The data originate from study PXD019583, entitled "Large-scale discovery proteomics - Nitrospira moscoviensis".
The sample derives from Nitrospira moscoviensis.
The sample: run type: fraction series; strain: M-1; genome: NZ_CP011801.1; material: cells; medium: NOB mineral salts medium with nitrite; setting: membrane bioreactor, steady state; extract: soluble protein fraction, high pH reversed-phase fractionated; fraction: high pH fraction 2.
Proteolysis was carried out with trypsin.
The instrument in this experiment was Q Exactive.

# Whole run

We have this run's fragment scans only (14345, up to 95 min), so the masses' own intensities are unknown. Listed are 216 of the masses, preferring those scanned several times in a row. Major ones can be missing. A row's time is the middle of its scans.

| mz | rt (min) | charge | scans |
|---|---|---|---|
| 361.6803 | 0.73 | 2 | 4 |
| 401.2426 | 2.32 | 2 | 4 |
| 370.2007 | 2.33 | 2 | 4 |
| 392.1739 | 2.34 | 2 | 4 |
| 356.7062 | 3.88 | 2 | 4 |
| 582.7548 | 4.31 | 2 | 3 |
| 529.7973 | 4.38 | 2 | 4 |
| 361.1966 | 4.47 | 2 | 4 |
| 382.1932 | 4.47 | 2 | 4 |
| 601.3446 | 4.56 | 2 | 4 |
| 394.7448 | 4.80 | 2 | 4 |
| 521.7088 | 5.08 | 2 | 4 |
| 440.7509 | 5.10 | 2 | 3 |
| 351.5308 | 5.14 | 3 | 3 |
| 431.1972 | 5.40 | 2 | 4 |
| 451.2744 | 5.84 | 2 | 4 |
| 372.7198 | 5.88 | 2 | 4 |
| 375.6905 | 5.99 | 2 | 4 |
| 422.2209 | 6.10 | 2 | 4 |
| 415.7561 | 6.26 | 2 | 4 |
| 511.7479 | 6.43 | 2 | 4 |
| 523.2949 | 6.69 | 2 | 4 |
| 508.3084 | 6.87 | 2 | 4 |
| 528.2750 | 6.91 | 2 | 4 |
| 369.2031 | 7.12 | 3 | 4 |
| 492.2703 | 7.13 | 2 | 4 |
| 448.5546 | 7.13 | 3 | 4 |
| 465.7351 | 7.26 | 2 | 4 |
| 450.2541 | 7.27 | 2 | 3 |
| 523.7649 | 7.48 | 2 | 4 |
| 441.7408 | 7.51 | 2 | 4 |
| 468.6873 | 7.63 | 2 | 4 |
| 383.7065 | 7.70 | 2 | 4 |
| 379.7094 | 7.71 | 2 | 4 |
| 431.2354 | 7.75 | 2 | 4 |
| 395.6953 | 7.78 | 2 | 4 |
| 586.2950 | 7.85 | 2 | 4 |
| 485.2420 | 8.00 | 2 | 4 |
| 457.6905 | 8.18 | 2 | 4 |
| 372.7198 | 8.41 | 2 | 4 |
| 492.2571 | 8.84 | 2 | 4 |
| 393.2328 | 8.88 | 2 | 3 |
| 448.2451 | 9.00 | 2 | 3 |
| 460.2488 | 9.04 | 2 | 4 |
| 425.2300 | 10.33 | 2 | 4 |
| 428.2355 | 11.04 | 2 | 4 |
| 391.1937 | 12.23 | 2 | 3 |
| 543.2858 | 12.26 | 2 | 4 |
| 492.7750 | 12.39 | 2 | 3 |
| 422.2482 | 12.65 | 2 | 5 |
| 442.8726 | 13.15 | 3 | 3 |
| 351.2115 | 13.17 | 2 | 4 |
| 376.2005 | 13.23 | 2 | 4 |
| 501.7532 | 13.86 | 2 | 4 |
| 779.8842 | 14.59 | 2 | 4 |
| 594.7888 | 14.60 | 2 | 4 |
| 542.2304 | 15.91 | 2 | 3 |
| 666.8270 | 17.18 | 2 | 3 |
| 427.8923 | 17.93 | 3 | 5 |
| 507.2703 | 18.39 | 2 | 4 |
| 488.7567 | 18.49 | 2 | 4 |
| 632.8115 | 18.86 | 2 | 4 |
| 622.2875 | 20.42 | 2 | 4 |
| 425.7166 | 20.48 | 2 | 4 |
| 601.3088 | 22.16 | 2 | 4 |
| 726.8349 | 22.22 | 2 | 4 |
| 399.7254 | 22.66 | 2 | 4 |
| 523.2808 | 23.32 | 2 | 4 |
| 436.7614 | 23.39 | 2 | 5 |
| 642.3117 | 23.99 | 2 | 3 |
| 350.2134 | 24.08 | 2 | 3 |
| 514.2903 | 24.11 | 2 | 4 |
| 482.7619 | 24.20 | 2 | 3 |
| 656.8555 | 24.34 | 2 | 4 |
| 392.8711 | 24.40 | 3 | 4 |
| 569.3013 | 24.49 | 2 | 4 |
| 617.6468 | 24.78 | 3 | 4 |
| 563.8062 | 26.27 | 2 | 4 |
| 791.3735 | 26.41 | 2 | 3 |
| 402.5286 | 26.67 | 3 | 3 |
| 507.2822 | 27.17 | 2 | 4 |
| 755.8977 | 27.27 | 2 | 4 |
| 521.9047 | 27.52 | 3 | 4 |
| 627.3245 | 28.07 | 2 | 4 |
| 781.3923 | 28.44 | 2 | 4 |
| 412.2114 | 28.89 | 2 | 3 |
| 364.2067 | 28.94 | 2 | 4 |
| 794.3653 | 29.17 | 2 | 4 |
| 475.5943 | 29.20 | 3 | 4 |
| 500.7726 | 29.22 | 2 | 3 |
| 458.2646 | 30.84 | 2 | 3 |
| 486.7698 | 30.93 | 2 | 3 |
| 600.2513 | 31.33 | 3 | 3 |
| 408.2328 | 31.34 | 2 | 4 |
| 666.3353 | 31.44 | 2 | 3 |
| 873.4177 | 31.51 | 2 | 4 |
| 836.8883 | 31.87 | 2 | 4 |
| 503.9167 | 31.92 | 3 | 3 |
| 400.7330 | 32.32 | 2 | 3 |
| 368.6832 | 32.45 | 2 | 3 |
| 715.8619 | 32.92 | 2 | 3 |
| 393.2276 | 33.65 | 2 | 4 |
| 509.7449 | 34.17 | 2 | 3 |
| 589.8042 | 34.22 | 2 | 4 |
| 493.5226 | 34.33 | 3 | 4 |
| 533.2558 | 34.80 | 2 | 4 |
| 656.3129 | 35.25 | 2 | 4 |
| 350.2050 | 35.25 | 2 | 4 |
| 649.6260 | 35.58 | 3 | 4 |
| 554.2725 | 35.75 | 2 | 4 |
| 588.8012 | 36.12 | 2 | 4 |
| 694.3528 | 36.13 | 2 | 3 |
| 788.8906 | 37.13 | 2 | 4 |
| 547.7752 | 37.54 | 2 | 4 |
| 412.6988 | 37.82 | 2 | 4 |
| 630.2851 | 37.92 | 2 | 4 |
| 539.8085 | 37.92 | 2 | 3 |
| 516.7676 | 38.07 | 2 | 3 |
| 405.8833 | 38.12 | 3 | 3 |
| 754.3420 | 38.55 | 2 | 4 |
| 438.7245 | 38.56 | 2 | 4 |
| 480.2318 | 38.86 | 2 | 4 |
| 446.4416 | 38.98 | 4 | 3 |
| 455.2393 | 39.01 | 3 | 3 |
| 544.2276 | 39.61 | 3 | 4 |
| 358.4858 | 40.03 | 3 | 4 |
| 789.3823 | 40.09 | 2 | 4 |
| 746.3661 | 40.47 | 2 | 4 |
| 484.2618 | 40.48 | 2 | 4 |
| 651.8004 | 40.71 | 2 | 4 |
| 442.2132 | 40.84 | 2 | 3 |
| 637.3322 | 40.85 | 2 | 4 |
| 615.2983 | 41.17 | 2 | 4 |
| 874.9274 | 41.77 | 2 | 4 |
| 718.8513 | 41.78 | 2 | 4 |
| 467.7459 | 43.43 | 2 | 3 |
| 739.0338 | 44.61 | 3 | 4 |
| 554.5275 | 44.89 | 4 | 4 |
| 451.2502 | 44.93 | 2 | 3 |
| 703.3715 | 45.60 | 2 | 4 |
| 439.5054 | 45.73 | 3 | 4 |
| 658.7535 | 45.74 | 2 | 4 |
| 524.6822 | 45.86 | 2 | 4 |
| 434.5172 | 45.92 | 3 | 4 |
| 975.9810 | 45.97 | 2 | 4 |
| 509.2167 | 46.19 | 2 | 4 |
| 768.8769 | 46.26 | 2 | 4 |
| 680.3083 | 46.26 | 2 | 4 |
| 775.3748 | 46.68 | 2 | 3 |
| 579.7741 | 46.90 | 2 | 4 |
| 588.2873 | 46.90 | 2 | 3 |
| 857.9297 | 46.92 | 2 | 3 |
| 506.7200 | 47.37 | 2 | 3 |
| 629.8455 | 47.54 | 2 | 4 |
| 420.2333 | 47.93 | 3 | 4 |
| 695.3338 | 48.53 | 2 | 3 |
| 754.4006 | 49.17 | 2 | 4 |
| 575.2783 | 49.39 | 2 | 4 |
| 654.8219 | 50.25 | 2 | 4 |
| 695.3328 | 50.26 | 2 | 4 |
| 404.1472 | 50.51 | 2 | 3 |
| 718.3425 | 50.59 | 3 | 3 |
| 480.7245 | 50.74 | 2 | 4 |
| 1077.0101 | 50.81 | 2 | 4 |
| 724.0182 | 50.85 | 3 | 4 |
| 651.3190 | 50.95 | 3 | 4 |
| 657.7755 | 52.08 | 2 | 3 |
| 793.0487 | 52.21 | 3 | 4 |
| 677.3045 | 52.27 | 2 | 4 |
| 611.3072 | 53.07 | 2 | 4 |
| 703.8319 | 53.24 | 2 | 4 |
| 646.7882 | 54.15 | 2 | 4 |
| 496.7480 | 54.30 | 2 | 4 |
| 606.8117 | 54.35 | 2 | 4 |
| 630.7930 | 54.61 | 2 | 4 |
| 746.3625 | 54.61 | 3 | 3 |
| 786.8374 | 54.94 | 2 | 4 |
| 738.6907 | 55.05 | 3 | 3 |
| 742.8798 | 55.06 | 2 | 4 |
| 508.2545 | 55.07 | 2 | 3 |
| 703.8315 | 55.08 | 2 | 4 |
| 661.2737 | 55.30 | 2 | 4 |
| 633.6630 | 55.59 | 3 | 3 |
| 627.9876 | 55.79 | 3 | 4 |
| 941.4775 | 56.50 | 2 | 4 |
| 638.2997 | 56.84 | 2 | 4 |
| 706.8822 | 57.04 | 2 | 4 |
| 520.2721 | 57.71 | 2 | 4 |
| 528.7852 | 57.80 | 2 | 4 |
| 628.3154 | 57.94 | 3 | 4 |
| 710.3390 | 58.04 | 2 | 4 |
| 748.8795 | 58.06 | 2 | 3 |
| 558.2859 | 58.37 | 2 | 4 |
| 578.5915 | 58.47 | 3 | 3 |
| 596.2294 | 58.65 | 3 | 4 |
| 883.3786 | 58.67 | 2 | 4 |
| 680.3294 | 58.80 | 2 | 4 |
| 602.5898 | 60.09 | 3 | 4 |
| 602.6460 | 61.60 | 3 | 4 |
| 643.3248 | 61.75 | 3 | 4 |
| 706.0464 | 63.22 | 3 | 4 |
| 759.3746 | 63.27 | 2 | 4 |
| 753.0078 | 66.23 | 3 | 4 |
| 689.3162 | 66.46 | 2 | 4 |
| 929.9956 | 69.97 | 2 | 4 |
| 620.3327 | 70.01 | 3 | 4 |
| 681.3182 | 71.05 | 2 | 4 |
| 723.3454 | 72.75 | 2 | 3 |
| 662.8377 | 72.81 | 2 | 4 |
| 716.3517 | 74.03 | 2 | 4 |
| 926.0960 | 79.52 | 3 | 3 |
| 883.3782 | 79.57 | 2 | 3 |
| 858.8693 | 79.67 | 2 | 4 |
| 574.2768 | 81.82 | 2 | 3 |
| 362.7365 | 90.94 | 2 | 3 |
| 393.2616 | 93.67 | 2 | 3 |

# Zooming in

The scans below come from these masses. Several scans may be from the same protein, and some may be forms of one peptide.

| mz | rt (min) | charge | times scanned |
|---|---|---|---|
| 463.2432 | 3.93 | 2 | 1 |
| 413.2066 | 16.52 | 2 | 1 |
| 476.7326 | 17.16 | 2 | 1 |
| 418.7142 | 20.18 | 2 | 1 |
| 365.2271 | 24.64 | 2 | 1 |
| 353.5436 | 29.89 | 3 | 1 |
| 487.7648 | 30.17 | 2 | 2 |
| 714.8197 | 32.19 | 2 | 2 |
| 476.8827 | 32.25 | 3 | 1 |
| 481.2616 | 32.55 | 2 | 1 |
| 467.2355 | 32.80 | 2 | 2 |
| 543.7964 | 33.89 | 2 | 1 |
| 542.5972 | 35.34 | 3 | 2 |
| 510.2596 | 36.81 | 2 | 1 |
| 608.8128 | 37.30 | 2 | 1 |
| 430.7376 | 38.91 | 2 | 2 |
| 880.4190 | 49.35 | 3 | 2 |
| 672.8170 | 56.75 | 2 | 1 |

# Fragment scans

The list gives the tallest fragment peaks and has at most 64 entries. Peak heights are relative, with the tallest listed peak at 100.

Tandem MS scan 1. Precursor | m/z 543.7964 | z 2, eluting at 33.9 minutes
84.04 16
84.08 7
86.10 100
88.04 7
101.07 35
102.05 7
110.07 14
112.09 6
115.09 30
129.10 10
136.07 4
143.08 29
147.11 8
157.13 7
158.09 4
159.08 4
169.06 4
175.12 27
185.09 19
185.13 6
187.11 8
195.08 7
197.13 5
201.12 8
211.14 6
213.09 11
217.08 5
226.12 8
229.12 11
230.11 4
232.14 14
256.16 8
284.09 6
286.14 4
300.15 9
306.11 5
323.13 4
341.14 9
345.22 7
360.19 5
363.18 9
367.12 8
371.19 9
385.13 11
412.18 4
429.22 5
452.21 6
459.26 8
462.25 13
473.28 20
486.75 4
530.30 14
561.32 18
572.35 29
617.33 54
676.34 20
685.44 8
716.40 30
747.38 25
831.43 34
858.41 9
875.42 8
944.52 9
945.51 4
Peak identities: 175.12 is y1 +R, 345.22 is y3 +AV, 459.26 is y4 +N, 530.30 is y5 +A, 617.33 is y6 +S, 716.40 is y7 +V, 831.43 is y8 +D, 944.52 is y9 +L, 143.08 is b2 +AA, 256.16 is b3 +L, 371.19 is b4 +D, 158.09 is y1-NH3, 115.09 is a2, 157.13 is internal-AL-CO, 159.08 is internal-SA, 185.13 is internal-AL, 187.11 is internal-VS, 201.12 is internal-LD-CO, 229.12 is internal-LD, 300.15 is internal-ALD, 86.10 is L/I immonium, 88.04 is D immonium, 112.09 is R-NH3 immonium
Hits:
#1 AALDVSANAVR (prob. 0.99)
Protein: Malate dehydrogenase (mdh, A0A0K2GHM5)
Probable co-eluting peptide: DPQADVVMGR/2 at m/z 544.26, with 213.09 is b2, 232.14 is y2, 341.14 is b3, 363.18 is y3, 412.18 is b4, 462.25 is y4, 561.32 is y5, 676.34 is y6, 747.38 is y7

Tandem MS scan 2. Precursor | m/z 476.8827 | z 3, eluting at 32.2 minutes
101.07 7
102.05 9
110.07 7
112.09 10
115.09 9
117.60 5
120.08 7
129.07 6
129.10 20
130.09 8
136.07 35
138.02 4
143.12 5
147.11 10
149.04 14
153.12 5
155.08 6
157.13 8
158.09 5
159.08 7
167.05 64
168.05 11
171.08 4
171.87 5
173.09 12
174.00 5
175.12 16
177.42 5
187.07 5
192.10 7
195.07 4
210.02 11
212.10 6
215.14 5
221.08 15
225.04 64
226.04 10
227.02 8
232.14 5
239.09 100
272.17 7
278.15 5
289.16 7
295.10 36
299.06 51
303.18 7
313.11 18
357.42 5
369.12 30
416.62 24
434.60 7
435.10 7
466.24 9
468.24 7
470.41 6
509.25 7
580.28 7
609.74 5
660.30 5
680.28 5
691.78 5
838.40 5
Peak identities: 175.12 is y1 +R, 232.14 is y2 +G, 303.18 is y3 +A, 466.24 is y4 +Y, 580.28 is y5 +N, 158.09 is y1-NH3, 660.30 is y6-NH3, 102.05 is a1, 173.09 is a2, 112.09 is R-NH3 immonium, 136.07 is Y immonium
Hits:
#1 EAYTATDPNYAGR (prob. 0.90)
Protein: S-transferase (yqjG, A0A0K2GH94)

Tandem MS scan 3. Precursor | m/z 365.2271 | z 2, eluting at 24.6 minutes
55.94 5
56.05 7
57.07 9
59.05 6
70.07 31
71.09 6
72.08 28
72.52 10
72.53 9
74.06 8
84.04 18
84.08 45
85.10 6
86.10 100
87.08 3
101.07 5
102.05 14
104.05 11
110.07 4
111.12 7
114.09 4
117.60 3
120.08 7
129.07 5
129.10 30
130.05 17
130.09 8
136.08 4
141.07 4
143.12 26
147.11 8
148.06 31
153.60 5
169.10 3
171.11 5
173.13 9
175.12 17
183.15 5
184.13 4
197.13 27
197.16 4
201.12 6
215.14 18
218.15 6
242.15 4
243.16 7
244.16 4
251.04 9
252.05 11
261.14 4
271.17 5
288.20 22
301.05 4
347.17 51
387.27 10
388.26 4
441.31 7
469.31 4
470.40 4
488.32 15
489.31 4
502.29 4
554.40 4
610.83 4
Peak identities: 147.11 is y1 +K, 218.15 is y2 +A, 171.11 is b2 +LG, 129.10 is y1-H2O, 130.09 is y1-NH3, 201.12 is y2-NH3, 271.17 is y5-H2O++, 143.12 is a2, 84.08 is K-NH3 immonium, 86.10 is L/I immonium
Hits:
#1 LGDLLAK (prob. 0.35)
#2 something unlisted (prob. 0.65)

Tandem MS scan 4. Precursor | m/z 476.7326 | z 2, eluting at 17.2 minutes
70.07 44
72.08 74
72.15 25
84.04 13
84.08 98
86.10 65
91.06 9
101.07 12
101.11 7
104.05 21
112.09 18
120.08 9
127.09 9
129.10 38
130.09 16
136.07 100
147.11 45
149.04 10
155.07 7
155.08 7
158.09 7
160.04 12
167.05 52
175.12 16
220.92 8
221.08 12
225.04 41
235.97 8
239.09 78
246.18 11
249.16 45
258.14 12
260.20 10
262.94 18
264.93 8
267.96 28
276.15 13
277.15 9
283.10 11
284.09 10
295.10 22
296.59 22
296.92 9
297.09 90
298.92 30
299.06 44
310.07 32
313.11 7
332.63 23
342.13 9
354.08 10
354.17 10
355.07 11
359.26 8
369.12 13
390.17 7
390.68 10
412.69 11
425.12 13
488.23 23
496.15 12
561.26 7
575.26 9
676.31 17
Peak identities: 147.11 is y1 +K, 276.15 is y2 +E, 488.23 is y4 +PD, 575.26 is y5 +S, 676.31 is y6 +T, 277.15 is b2 +YL, 129.10 is y1-H2O, 130.09 is y1-NH3, 258.14 is y2-H2O, 249.16 is a2, 342.13 is internal-PDE, 70.07 is P immonium, 84.04 is E-H2O immonium, 84.08 is K-NH3 immonium, 86.10 is L/I immonium, 101.11 is K immonium, 136.07 is Y immonium
Hits:
#1 YLTSPDEK (prob. 0.98)
Protein: Riboflavin biosynthesis protein (ribF, A0A0K2GC60)

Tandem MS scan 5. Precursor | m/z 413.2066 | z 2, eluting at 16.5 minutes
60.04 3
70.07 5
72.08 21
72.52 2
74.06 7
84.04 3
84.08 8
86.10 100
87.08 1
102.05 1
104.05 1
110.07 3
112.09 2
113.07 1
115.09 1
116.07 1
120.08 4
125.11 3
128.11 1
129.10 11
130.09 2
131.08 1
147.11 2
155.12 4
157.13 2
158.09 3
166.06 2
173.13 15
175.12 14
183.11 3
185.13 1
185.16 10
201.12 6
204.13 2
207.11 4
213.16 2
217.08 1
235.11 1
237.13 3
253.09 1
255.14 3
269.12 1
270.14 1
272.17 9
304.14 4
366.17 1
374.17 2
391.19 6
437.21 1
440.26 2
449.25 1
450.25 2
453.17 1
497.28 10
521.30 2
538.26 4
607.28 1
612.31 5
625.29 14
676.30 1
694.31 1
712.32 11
Peak identities: 175.12 is y1 +R, 391.19 is y3 +SE, 538.26 is y4 +F, 625.29 is y5 +S, 712.32 is y6 +S, 201.12 is b2 +LS, 158.09 is y1-NH3, 374.17 is y3-NH3, 607.28 is y5-H2O, 304.14 is y5-H2O++, 694.31 is y6-H2O, 183.11 is b2-H2O, 270.14 is b3-H2O, 173.13 is a2, 207.11 is internal-SF-CO, 217.08 is internal-SE, 235.11 is internal-SF, 60.04 is S immonium, 84.04 is E-H2O immonium, 86.10 is L/I immonium, 102.05 is E immonium, 112.09 is R-NH3 immonium, 120.08 is F immonium
Hits:
#1 LSSFSER (prob. 0.99)
Protein: Putative Oxidoreductase, Gfo/Idh/MocA family (NITMOv2_3534, A0A0K2GG66)

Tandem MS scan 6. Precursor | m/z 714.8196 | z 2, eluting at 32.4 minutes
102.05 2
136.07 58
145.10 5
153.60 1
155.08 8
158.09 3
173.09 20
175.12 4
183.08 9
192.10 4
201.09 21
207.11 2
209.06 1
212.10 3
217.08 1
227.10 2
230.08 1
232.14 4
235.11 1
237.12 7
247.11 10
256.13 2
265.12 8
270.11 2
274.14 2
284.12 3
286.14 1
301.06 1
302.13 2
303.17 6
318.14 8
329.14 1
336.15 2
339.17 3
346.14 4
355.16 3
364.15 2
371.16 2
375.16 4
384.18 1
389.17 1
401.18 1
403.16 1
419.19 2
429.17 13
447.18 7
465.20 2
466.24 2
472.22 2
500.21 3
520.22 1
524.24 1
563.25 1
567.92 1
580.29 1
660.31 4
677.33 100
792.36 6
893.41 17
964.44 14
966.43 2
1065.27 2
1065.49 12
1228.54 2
Same neutral mass as scan 2, at another charge and at about the same time. Shared peaks include that scan's y1, y2, y3, y4 and y5.
Peak identities: 175.12 is y1 +R, 232.14 is y2 +G, 303.17 is y3 +A, 466.24 is y4 +Y, 580.29 is y5 +N, 677.33 is y6 +P, 339.17 is y6++, 792.36 is y7 +D, 893.41 is y8 +T, 964.44 is y9 +A, 1065.49 is y10 +T, 1228.54 is y11 +Y, 201.09 is b2 +EA, 364.15 is b3 +Y, 465.20 is b4 +T, 158.09 is y1-NH3, 563.25 is y5-NH3, 660.31 is y6-NH3, 524.24 is y10-H2O++, 183.08 is b2-H2O, 346.14 is b3-H2O, 447.18 is b4-H2O, 102.05 is a1, 173.09 is a2, 336.15 is a3, 207.11 is internal-AY-CO, 212.10 is internal-PN, 217.08 is internal-TD, 235.11 is internal-AY, 237.12 is internal-YT-CO, 247.11 is internal-YT-H2O, 256.13 is internal-TAT-H2O, 265.12 is internal-YT, 274.14 is internal-TAT, 375.16 is internal-PNY, 136.07 is Y immonium
Hits:
#1 EAYTATDPNYAGR (prob. 0.99)
Protein: S-transferase (yqjG, A0A0K2GH94)

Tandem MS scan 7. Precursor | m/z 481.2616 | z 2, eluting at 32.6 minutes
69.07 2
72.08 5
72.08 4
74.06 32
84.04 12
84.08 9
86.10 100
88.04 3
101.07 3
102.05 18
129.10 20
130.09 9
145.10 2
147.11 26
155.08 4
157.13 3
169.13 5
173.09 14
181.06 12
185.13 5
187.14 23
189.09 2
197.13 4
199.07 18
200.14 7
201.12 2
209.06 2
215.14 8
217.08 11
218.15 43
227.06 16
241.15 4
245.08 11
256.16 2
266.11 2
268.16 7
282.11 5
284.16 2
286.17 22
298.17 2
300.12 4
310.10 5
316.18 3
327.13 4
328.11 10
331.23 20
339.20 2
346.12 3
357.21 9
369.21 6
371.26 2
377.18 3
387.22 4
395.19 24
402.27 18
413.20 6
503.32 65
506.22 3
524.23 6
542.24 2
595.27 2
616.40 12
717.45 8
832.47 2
Peak identities: 147.11 is y1 +K, 218.15 is y2 +A, 331.23 is y3 +L, 402.27 is y4 +A, 503.32 is y5 +T, 616.40 is y6 +I, 717.45 is y7 +T, 832.47 is y8 +D, 245.08 is b2 +ED, 346.12 is b3 +T, 129.10 is y1-H2O, 130.09 is y1-NH3, 200.14 is y2-H2O, 201.12 is y2-NH3, 227.06 is b2-H2O, 328.11 is b3-H2O, 542.24 is b5-H2O, 102.05 is a1, 217.08 is a2, 145.10 is internal-TA-CO, 155.08 is internal-TA-H2O, 157.13 is internal-AL-CO, 173.09 is internal-TA, 185.13 is internal-AL, 187.14 is internal-TI-CO, 197.13 is internal-TI-H2O, 215.14 is internal-TI, 256.16 is internal-ALA, 268.16 is internal-ITA-H2O, 286.17 is internal-ITA, 298.17 is internal-TIT-H2O, 316.18 is internal-TIT, 357.21 is internal-TALA, 387.22 is internal-TITA, 74.06 is T immonium, 84.04 is E-H2O immonium, 84.08 is K-NH3 immonium, 86.10 is L/I immonium, 88.04 is D immonium
Hits:
#1 EDTITALAK (prob. 0.99)
Protein: Putative Tn7-like transposition protein C (NITMOv2_0118, A0A0K2G6J0)

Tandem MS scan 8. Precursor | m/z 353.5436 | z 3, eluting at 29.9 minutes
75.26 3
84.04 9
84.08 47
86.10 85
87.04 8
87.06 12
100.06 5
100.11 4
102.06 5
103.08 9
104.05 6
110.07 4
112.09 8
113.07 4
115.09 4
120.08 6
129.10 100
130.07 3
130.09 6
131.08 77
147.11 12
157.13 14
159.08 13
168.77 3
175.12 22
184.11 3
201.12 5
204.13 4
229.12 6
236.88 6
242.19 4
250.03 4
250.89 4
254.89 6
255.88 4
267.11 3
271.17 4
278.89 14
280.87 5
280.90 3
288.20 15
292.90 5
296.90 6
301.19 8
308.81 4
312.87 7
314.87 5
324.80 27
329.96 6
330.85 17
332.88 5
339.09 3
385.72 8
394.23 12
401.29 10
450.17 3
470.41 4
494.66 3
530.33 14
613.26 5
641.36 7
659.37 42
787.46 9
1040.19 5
Peak identities: 175.12 is y1 +R, 288.20 is y2 +L, 401.29 is y3 +L, 530.33 is y4 +E, 659.37 is y5 +E, 787.46 is y6 +K, 394.23 is y6++, 159.08 is b2 +SA, 271.17 is y2-NH3, 641.36 is y5-H2O, 385.72 is y6-NH3++, 131.08 is a2, 242.19 is internal-LK, 84.04 is E-H2O immonium, 84.08 is K-NH3 immonium, 86.10 is L/I immonium, 102.06 is E immonium, 112.09 is R-NH3 immonium
Hits:
#1 SALKEELLR (prob. 0.99)
Protein: CHASE3 domain-containing protein (NITMOv2_4532, A0A0K2GJ01)

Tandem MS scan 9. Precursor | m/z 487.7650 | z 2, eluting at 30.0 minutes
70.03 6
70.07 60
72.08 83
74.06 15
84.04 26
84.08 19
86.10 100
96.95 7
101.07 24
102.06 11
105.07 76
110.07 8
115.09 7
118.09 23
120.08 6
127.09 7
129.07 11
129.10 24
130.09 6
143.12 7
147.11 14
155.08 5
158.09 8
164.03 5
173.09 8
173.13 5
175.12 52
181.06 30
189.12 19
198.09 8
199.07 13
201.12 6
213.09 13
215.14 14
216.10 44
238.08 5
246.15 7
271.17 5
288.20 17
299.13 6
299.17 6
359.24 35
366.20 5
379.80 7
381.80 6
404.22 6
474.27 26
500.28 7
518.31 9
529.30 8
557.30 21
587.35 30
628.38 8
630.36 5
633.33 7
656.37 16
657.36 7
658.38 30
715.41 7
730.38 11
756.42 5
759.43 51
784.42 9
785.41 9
Peak identities: 175.12 is y1 +R, 246.15 is y2 +A, 359.24 is y3 +L, 474.27 is y4 +D, 587.35 is y5 +L, 658.38 is y6 +A, 759.43 is y7 +T, 216.10 is b2 +SQ, 158.09 is y1-NH3, 198.09 is b2-H2O, 199.07 is b2-NH3, 299.13 is b3-H2O, 74.06 is T immonium, 84.04 is Q-NH3 immonium, 86.10 is L/I immonium, 101.07 is Q immonium
Hits:
#1 SQTALDLAR (prob. 0.99)
Protein: Adenosylcobinamide kinase (cobU, A0A0K2GBB1)

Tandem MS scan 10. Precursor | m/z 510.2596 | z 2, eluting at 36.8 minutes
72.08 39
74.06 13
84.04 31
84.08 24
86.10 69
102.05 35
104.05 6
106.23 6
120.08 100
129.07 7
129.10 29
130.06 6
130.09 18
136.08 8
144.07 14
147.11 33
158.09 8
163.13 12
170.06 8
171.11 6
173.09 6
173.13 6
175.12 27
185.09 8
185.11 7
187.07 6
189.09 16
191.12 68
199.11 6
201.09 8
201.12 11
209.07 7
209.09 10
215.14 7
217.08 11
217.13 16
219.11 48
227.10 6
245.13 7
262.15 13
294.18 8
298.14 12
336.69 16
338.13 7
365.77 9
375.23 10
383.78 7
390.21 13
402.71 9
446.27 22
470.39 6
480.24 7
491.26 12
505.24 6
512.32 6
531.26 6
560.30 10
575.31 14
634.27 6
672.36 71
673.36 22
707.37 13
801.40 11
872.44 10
Peak identities: 175.12 is y1 +R, 262.15 is y2 +S, 375.23 is y3 +L, 446.27 is y4 +A, 575.31 is y5 +E, 672.36 is y6 +P, 336.69 is y6++, 801.40 is y7 +E, 872.44 is y8 +A, 219.11 is b2 +FA, 158.09 is y1-NH3, 245.13 is y2-NH3, 191.12 is a2, 173.09 is internal-AE-CO, 173.13 is internal-LS-CO, 199.11 is internal-EP-CO, 201.09 is internal-AE, 201.12 is internal-LS, 209.09 is internal-EP-H2O, 227.10 is internal-EP, 298.14 is internal-AEP, 84.04 is E-H2O immonium, 86.10 is L/I immonium, 102.05 is E immonium, 120.08 is F immonium
Hits:
#1 FAEPEALSR (prob. 0.99)
Protein: Riboflavin biosynthesis protein (ribF, A0A0K2GC60)

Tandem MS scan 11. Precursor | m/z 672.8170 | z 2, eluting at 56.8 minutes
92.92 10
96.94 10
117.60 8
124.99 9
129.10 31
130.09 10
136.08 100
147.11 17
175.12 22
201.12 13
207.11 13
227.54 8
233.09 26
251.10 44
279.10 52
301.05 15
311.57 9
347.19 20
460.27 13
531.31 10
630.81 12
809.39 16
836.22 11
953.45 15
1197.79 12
Peak identities: 147.11 is y1 +K, 347.19 is y3 +AE, 460.27 is y4 +L, 531.31 is y5 +A, 809.39 is y7 +DY, 953.45 is y9 +GS, 279.10 is b2 +YD, 129.10 is y1-H2O, 130.09 is y1-NH3, 251.10 is a2, 136.08 is Y immonium
Hits:
#1 YDLGSDYALAEK (prob. 0.99)
Protein: HTH cro/C1-type domain-containing protein (NITMOv2_0066, A0A0K2G6E3)

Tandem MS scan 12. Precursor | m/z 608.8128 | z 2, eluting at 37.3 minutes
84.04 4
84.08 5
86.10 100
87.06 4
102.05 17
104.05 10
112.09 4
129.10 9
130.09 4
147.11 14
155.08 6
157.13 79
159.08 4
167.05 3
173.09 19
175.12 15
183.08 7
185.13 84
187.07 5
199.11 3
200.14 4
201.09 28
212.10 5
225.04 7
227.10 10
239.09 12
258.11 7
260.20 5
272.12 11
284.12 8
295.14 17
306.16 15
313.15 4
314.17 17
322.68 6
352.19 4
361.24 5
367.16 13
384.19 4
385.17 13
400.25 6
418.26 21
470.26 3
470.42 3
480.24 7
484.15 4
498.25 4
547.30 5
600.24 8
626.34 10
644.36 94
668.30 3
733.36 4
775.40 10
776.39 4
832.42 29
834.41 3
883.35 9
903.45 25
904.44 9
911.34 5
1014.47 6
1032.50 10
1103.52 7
Peak identities: 147.11 is y1 +K, 260.20 is y2 +I, 361.24 is y3 +T, 418.26 is y4 +G, 547.30 is y5 +E, 644.36 is y6 +P, 322.68 is y6++, 775.40 is y7 +M, 832.42 is y8 +G, 903.45 is y9 +A, 1032.50 is y10 +E, 185.13 is b2 +LA, 314.17 is b3 +E, 129.10 is y1-H2O, 130.09 is y1-NH3, 400.25 is y4-H2O, 626.34 is y6-H2O, 157.13 is a2, 159.08 is internal-GT, 173.09 is internal-AE-CO, 183.08 is internal-AE-H2O, 187.07 is internal-EG, 199.11 is internal-PE-CO, 201.09 is internal-AE, 227.10 is internal-PE, 258.11 is internal-EAG, 272.12 is internal-AEA, 284.12 is internal-PEG, 385.17 is internal-PEGT, 498.25 is internal-PEGTI, 84.04 is E-H2O immonium, 84.08 is K-NH3 immonium, 86.10 is L/I immonium, 102.05 is E immonium, 104.05 is M immonium
Hits:
#1 LAEAGMPEGTIK (prob. 0.99)
Protein: PIN domain-containing protein (NITMOv2_3011, A0A0K2GEP3)

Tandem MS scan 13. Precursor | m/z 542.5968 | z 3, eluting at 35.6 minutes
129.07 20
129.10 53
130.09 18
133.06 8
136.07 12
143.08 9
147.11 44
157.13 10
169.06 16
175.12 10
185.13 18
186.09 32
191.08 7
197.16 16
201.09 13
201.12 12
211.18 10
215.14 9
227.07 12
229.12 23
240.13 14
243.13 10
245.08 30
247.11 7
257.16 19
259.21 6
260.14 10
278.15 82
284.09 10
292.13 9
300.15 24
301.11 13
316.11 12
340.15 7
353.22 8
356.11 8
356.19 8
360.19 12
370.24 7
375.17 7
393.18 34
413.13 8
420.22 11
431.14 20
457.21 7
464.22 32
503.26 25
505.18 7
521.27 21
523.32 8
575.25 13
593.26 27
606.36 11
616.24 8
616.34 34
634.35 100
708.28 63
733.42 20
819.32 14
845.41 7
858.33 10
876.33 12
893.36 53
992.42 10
Peak identities: 147.11 is y1 +K, 278.15 is y2 +M, 393.18 is y3 +D, 464.22 is y4 +A, 593.26 is y5 +E, 708.28 is y6 +D, 893.36 is y8 +GQ, 457.21 is y12+++, 257.16 is b2 +KQ, 420.22 is b3 +Y, 521.27 is b4 +T, 634.35 is b5 +L, 733.42 is b6 +V, 129.10 is y1-H2O, 130.09 is y1-NH3, 260.14 is y2-H2O, 375.17 is y3-H2O, 575.25 is y5-H2O, 819.32 is y7-NH3, 876.33 is y8-NH3, 240.13 is b2-NH3, 503.26 is b4-H2O, 616.34 is b5-H2O, 606.36 is a5, 186.09 is internal-GQ, 201.09 is internal-EA, 215.14 is internal-TL, 227.07 is internal-DE-H2O, 245.08 is internal-DE, 292.13 is internal-QY, 301.11 is internal-GQD, 316.11 is internal-DEA, 431.14 is internal-DEAD, 136.07 is Y immonium
Hits:
#1 KQYTLVGQDEADMK (prob. 0.99)
Protein: Transcription elongation factor GreA (greA, A0A0K2GFI0)

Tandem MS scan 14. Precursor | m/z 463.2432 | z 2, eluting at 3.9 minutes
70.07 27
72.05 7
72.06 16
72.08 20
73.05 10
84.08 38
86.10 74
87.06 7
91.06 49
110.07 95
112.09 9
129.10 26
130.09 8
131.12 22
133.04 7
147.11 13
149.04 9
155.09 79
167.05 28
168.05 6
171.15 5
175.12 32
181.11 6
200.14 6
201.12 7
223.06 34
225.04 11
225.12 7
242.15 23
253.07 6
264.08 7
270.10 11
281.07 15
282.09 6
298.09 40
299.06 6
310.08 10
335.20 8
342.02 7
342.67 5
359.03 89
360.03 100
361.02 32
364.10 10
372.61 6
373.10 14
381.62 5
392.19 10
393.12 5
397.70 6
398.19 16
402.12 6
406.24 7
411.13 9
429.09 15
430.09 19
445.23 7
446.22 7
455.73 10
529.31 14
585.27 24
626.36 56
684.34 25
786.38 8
Peak identities: 175.12 is y1 +R, 585.27 is y5, 684.34 is y6 +V, 342.67 is y6++, 242.15 is b2 +LQ, 397.70 is y7-H2O++, 225.12 is b2-NH3, 72.08 is V immonium, 86.10 is L/I immonium, 110.07 is H immonium, 112.09 is R-NH3 immonium
Hits:
#1 LQVGHSER (prob. 0.90)
Protein: Putative Oxidoreductase, Gfo/Idh/MocA family (NITMOv2_3534, A0A0K2GG66)

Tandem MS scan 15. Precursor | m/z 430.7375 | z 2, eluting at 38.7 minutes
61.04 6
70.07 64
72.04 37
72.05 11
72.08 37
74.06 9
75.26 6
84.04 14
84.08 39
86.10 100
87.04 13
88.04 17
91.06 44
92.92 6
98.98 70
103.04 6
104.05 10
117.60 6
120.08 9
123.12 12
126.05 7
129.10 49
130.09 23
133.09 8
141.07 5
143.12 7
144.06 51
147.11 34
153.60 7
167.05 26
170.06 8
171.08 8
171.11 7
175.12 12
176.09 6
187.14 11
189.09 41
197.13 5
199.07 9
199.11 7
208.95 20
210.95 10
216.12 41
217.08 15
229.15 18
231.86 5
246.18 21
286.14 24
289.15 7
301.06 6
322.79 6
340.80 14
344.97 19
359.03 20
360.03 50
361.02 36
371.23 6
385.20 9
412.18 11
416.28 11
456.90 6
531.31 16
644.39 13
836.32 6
Peak identities: 147.11 is y1 +K, 246.18 is y2 +V, 416.28 is y4 +GI, 531.31 is y5 +D, 644.39 is y6 +L, 217.08 is b2 +DT, 129.10 is y1-H2O, 130.09 is y1-NH3, 229.15 is y2-NH3, 199.07 is b2-H2O, 88.04 is a1, 189.09 is a2, 286.14 is internal-LDG, 385.20 is internal-DGIV, 72.08 is V immonium, 74.06 is T immonium, 84.08 is K-NH3 immonium, 86.10 is L/I immonium
Hits:
#1 DTLDGIVK (prob. 0.99)
Protein: Malate dehydrogenase (mdh, A0A0K2GHM5)

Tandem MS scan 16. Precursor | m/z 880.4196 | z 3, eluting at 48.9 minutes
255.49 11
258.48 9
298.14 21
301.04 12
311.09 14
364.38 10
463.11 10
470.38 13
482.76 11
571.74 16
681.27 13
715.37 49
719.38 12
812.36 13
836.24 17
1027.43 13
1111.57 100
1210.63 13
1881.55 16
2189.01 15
Peak identities: 715.37 is y7, 1111.57 is y11, 1210.63 is y12 +V, 812.36 is b8, 1027.43 is b10 +SQ, 571.74 is b11++ +D, 681.27 is b7-H2O, 298.14 is internal-PAE
Hits:
#1 GSHSNESLSQDSTVVPAEVPAATAER (prob. 0.60)
#2 something unlisted (prob. 0.40)
Protein: Putative Tn7-like transposition protein C (NITMOv2_0118, A0A0K2G6J0), if the peptide is right

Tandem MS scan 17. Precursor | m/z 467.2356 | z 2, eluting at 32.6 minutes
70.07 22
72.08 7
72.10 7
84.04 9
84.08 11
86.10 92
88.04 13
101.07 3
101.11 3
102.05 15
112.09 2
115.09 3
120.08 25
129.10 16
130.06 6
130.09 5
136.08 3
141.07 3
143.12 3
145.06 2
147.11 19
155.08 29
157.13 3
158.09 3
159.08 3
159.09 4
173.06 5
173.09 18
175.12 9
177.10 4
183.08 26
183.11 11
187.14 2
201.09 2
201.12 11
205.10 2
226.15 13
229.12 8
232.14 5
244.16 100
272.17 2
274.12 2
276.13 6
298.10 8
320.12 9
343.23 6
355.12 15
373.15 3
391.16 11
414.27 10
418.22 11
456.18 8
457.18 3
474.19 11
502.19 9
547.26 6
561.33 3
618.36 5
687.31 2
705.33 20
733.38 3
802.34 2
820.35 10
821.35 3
Peak identities: 147.11 is y1 +K, 244.16 is y2 +P, 343.23 is y3 +V, 414.27 is y4 +A, 561.33 is y5 +F, 618.36 is y6 +G, 733.38 is y7 +D, 201.09 is b2 +EA, 129.10 is y1-H2O, 130.09 is y1-NH3, 226.15 is y2-H2O, 183.08 is b2-H2O, 298.10 is b3-H2O, 355.12 is b4-H2O, 502.19 is b5-H2O, 102.05 is a1, 173.09 is a2, 145.06 is internal-DG-CO, 173.06 is internal-DG, 177.10 is internal-GF-CO, 205.10 is internal-GF, 276.13 is internal-GFA, 320.12 is internal-DGF, 391.16 is internal-ADGF, 70.07 is P immonium, 72.08 is V immonium, 84.04 is E-H2O immonium, 84.08 is K-NH3 immonium, 88.04 is D immonium, 101.11 is K immonium, 120.08 is F immonium
Hits:
#1 EADGFAVPK (prob. 0.99)
Protein: Aspartyl/glutamyl-tRNA(Asn/Gln) amidotransferase subunit C (gatC, A0A0K2GFV1)

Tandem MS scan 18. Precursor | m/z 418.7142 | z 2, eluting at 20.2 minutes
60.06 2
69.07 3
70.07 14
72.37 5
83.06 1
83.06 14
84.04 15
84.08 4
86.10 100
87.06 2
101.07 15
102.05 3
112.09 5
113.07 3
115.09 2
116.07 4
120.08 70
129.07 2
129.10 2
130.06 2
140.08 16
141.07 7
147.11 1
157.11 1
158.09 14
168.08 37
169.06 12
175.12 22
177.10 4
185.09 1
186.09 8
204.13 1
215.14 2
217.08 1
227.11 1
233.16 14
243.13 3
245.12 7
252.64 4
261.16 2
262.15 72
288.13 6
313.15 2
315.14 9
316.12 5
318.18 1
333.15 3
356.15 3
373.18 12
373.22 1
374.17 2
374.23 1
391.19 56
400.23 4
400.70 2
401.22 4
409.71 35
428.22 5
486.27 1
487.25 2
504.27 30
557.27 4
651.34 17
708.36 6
Peak identities: 175.12 is y1 +R, 262.15 is y2 +S, 391.19 is y3 +E, 504.27 is y4 +I, 252.64 is y4++, 651.34 is y5 +F, 708.36 is y6 +G, 186.09 is b2 +QG, 333.15 is b3 +F, 157.11 is y1-H2O, 245.12 is y2-NH3, 373.18 is y3-H2O, 486.27 is y4-H2O, 487.25 is y4-NH3, 168.08 is b2-H2O, 169.06 is b2-NH3, 315.14 is b3-H2O, 316.12 is b3-NH3, 428.22 is b4-H2O, 557.27 is b5-H2O, 101.07 is a1, 158.09 is a2, 409.71 is precursor-H2O++, 215.14 is internal-IE-CO, 217.08 is internal-ES, 233.16 is internal-FI-CO, 243.13 is internal-IE, 261.16 is internal-FI, 318.18 is internal-GFI, 84.04 is E-H2O immonium, 86.10 is L/I immonium, 102.05 is E immonium, 112.09 is R-NH3 immonium, 120.08 is F immonium
Hits:
#1 QGFIESR (prob. 0.99)
Protein: Transcription elongation factor GreA (greA, A0A0K2GFI0)

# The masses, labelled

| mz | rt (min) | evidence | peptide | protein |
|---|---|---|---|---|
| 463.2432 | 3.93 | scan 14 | LQVGHSER | Putative Oxidoreductase, Gfo/Idh/MocA family (A0A0K2GG66) |
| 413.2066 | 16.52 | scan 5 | LSSFSER | Putative Oxidoreductase, Gfo/Idh/MocA family (A0A0K2GG66) |
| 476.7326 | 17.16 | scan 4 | YLTSPDEK | ribF |
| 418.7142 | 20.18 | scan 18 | QGFIESR | greA |
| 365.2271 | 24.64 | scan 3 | LGDLLAK (only a guess) | - |
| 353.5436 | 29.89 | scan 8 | SALKEELLR | CHASE3 domain-containing protein (A0A0K2GJ01) |
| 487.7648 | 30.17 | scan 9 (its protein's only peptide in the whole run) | SQTALDLAR | cobU (rests on one peptide) |
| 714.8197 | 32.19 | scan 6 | EAYTATDPNYAGR | yqjG |
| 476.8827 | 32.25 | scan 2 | EAYTATDPNYAGR | yqjG |
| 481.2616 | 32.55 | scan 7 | EDTITALAK | Putative Tn7-like transposition protein C (A0A0K2G6J0) |
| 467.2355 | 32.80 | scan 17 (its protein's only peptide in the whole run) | EADGFAVPK | gatC (rests on one peptide) |
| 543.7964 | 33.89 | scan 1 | AALDVSANAVR | mdh |
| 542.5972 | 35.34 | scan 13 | KQYTLVGQDEADMK | greA |
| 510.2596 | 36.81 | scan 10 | FAEPEALSR | ribF |
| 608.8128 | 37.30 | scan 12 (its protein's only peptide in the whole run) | LAEAGMPEGTIK | PIN domain-containing protein (A0A0K2GEP3) (rests on one peptide) |
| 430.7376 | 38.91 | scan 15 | DTLDGIVK | mdh |
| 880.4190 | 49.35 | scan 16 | GSHSNESLSQDSTVVPAEVPAATAER (uncertain) | Putative Tn7-like transposition protein C (A0A0K2G6J0), if the peptide is right |
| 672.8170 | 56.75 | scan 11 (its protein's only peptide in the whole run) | YDLGSDYALAEK | HTH cro/C1-type domain-containing protein (A0A0K2G6E3) (rests on one peptide) |

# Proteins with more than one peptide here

- Scans 1 and 15: 2 peptides of Malate dehydrogenase (mdh, A0A0K2GHM5). These scans cover residues 201-208 and 291-301 of its 312 residues.
- Scans 4 and 10: 2 peptides of Riboflavin biosynthesis protein (ribF, A0A0K2GC60). These scans cover residues 69-76 and 284-292 of its 315 residues.
- Scans 5 and 14: 2 peptides of Putative Oxidoreductase, Gfo/Idh/MocA family (NITMOv2_3534, A0A0K2GG66). These scans cover residues 116-123 and 146-152 of its 317 residues.
- Scans 13 and 18: 2 peptides of Transcription elongation factor GreA (greA, A0A0K2GFI0). These scans cover residues 54-60 and 101-114 of its 158 residues.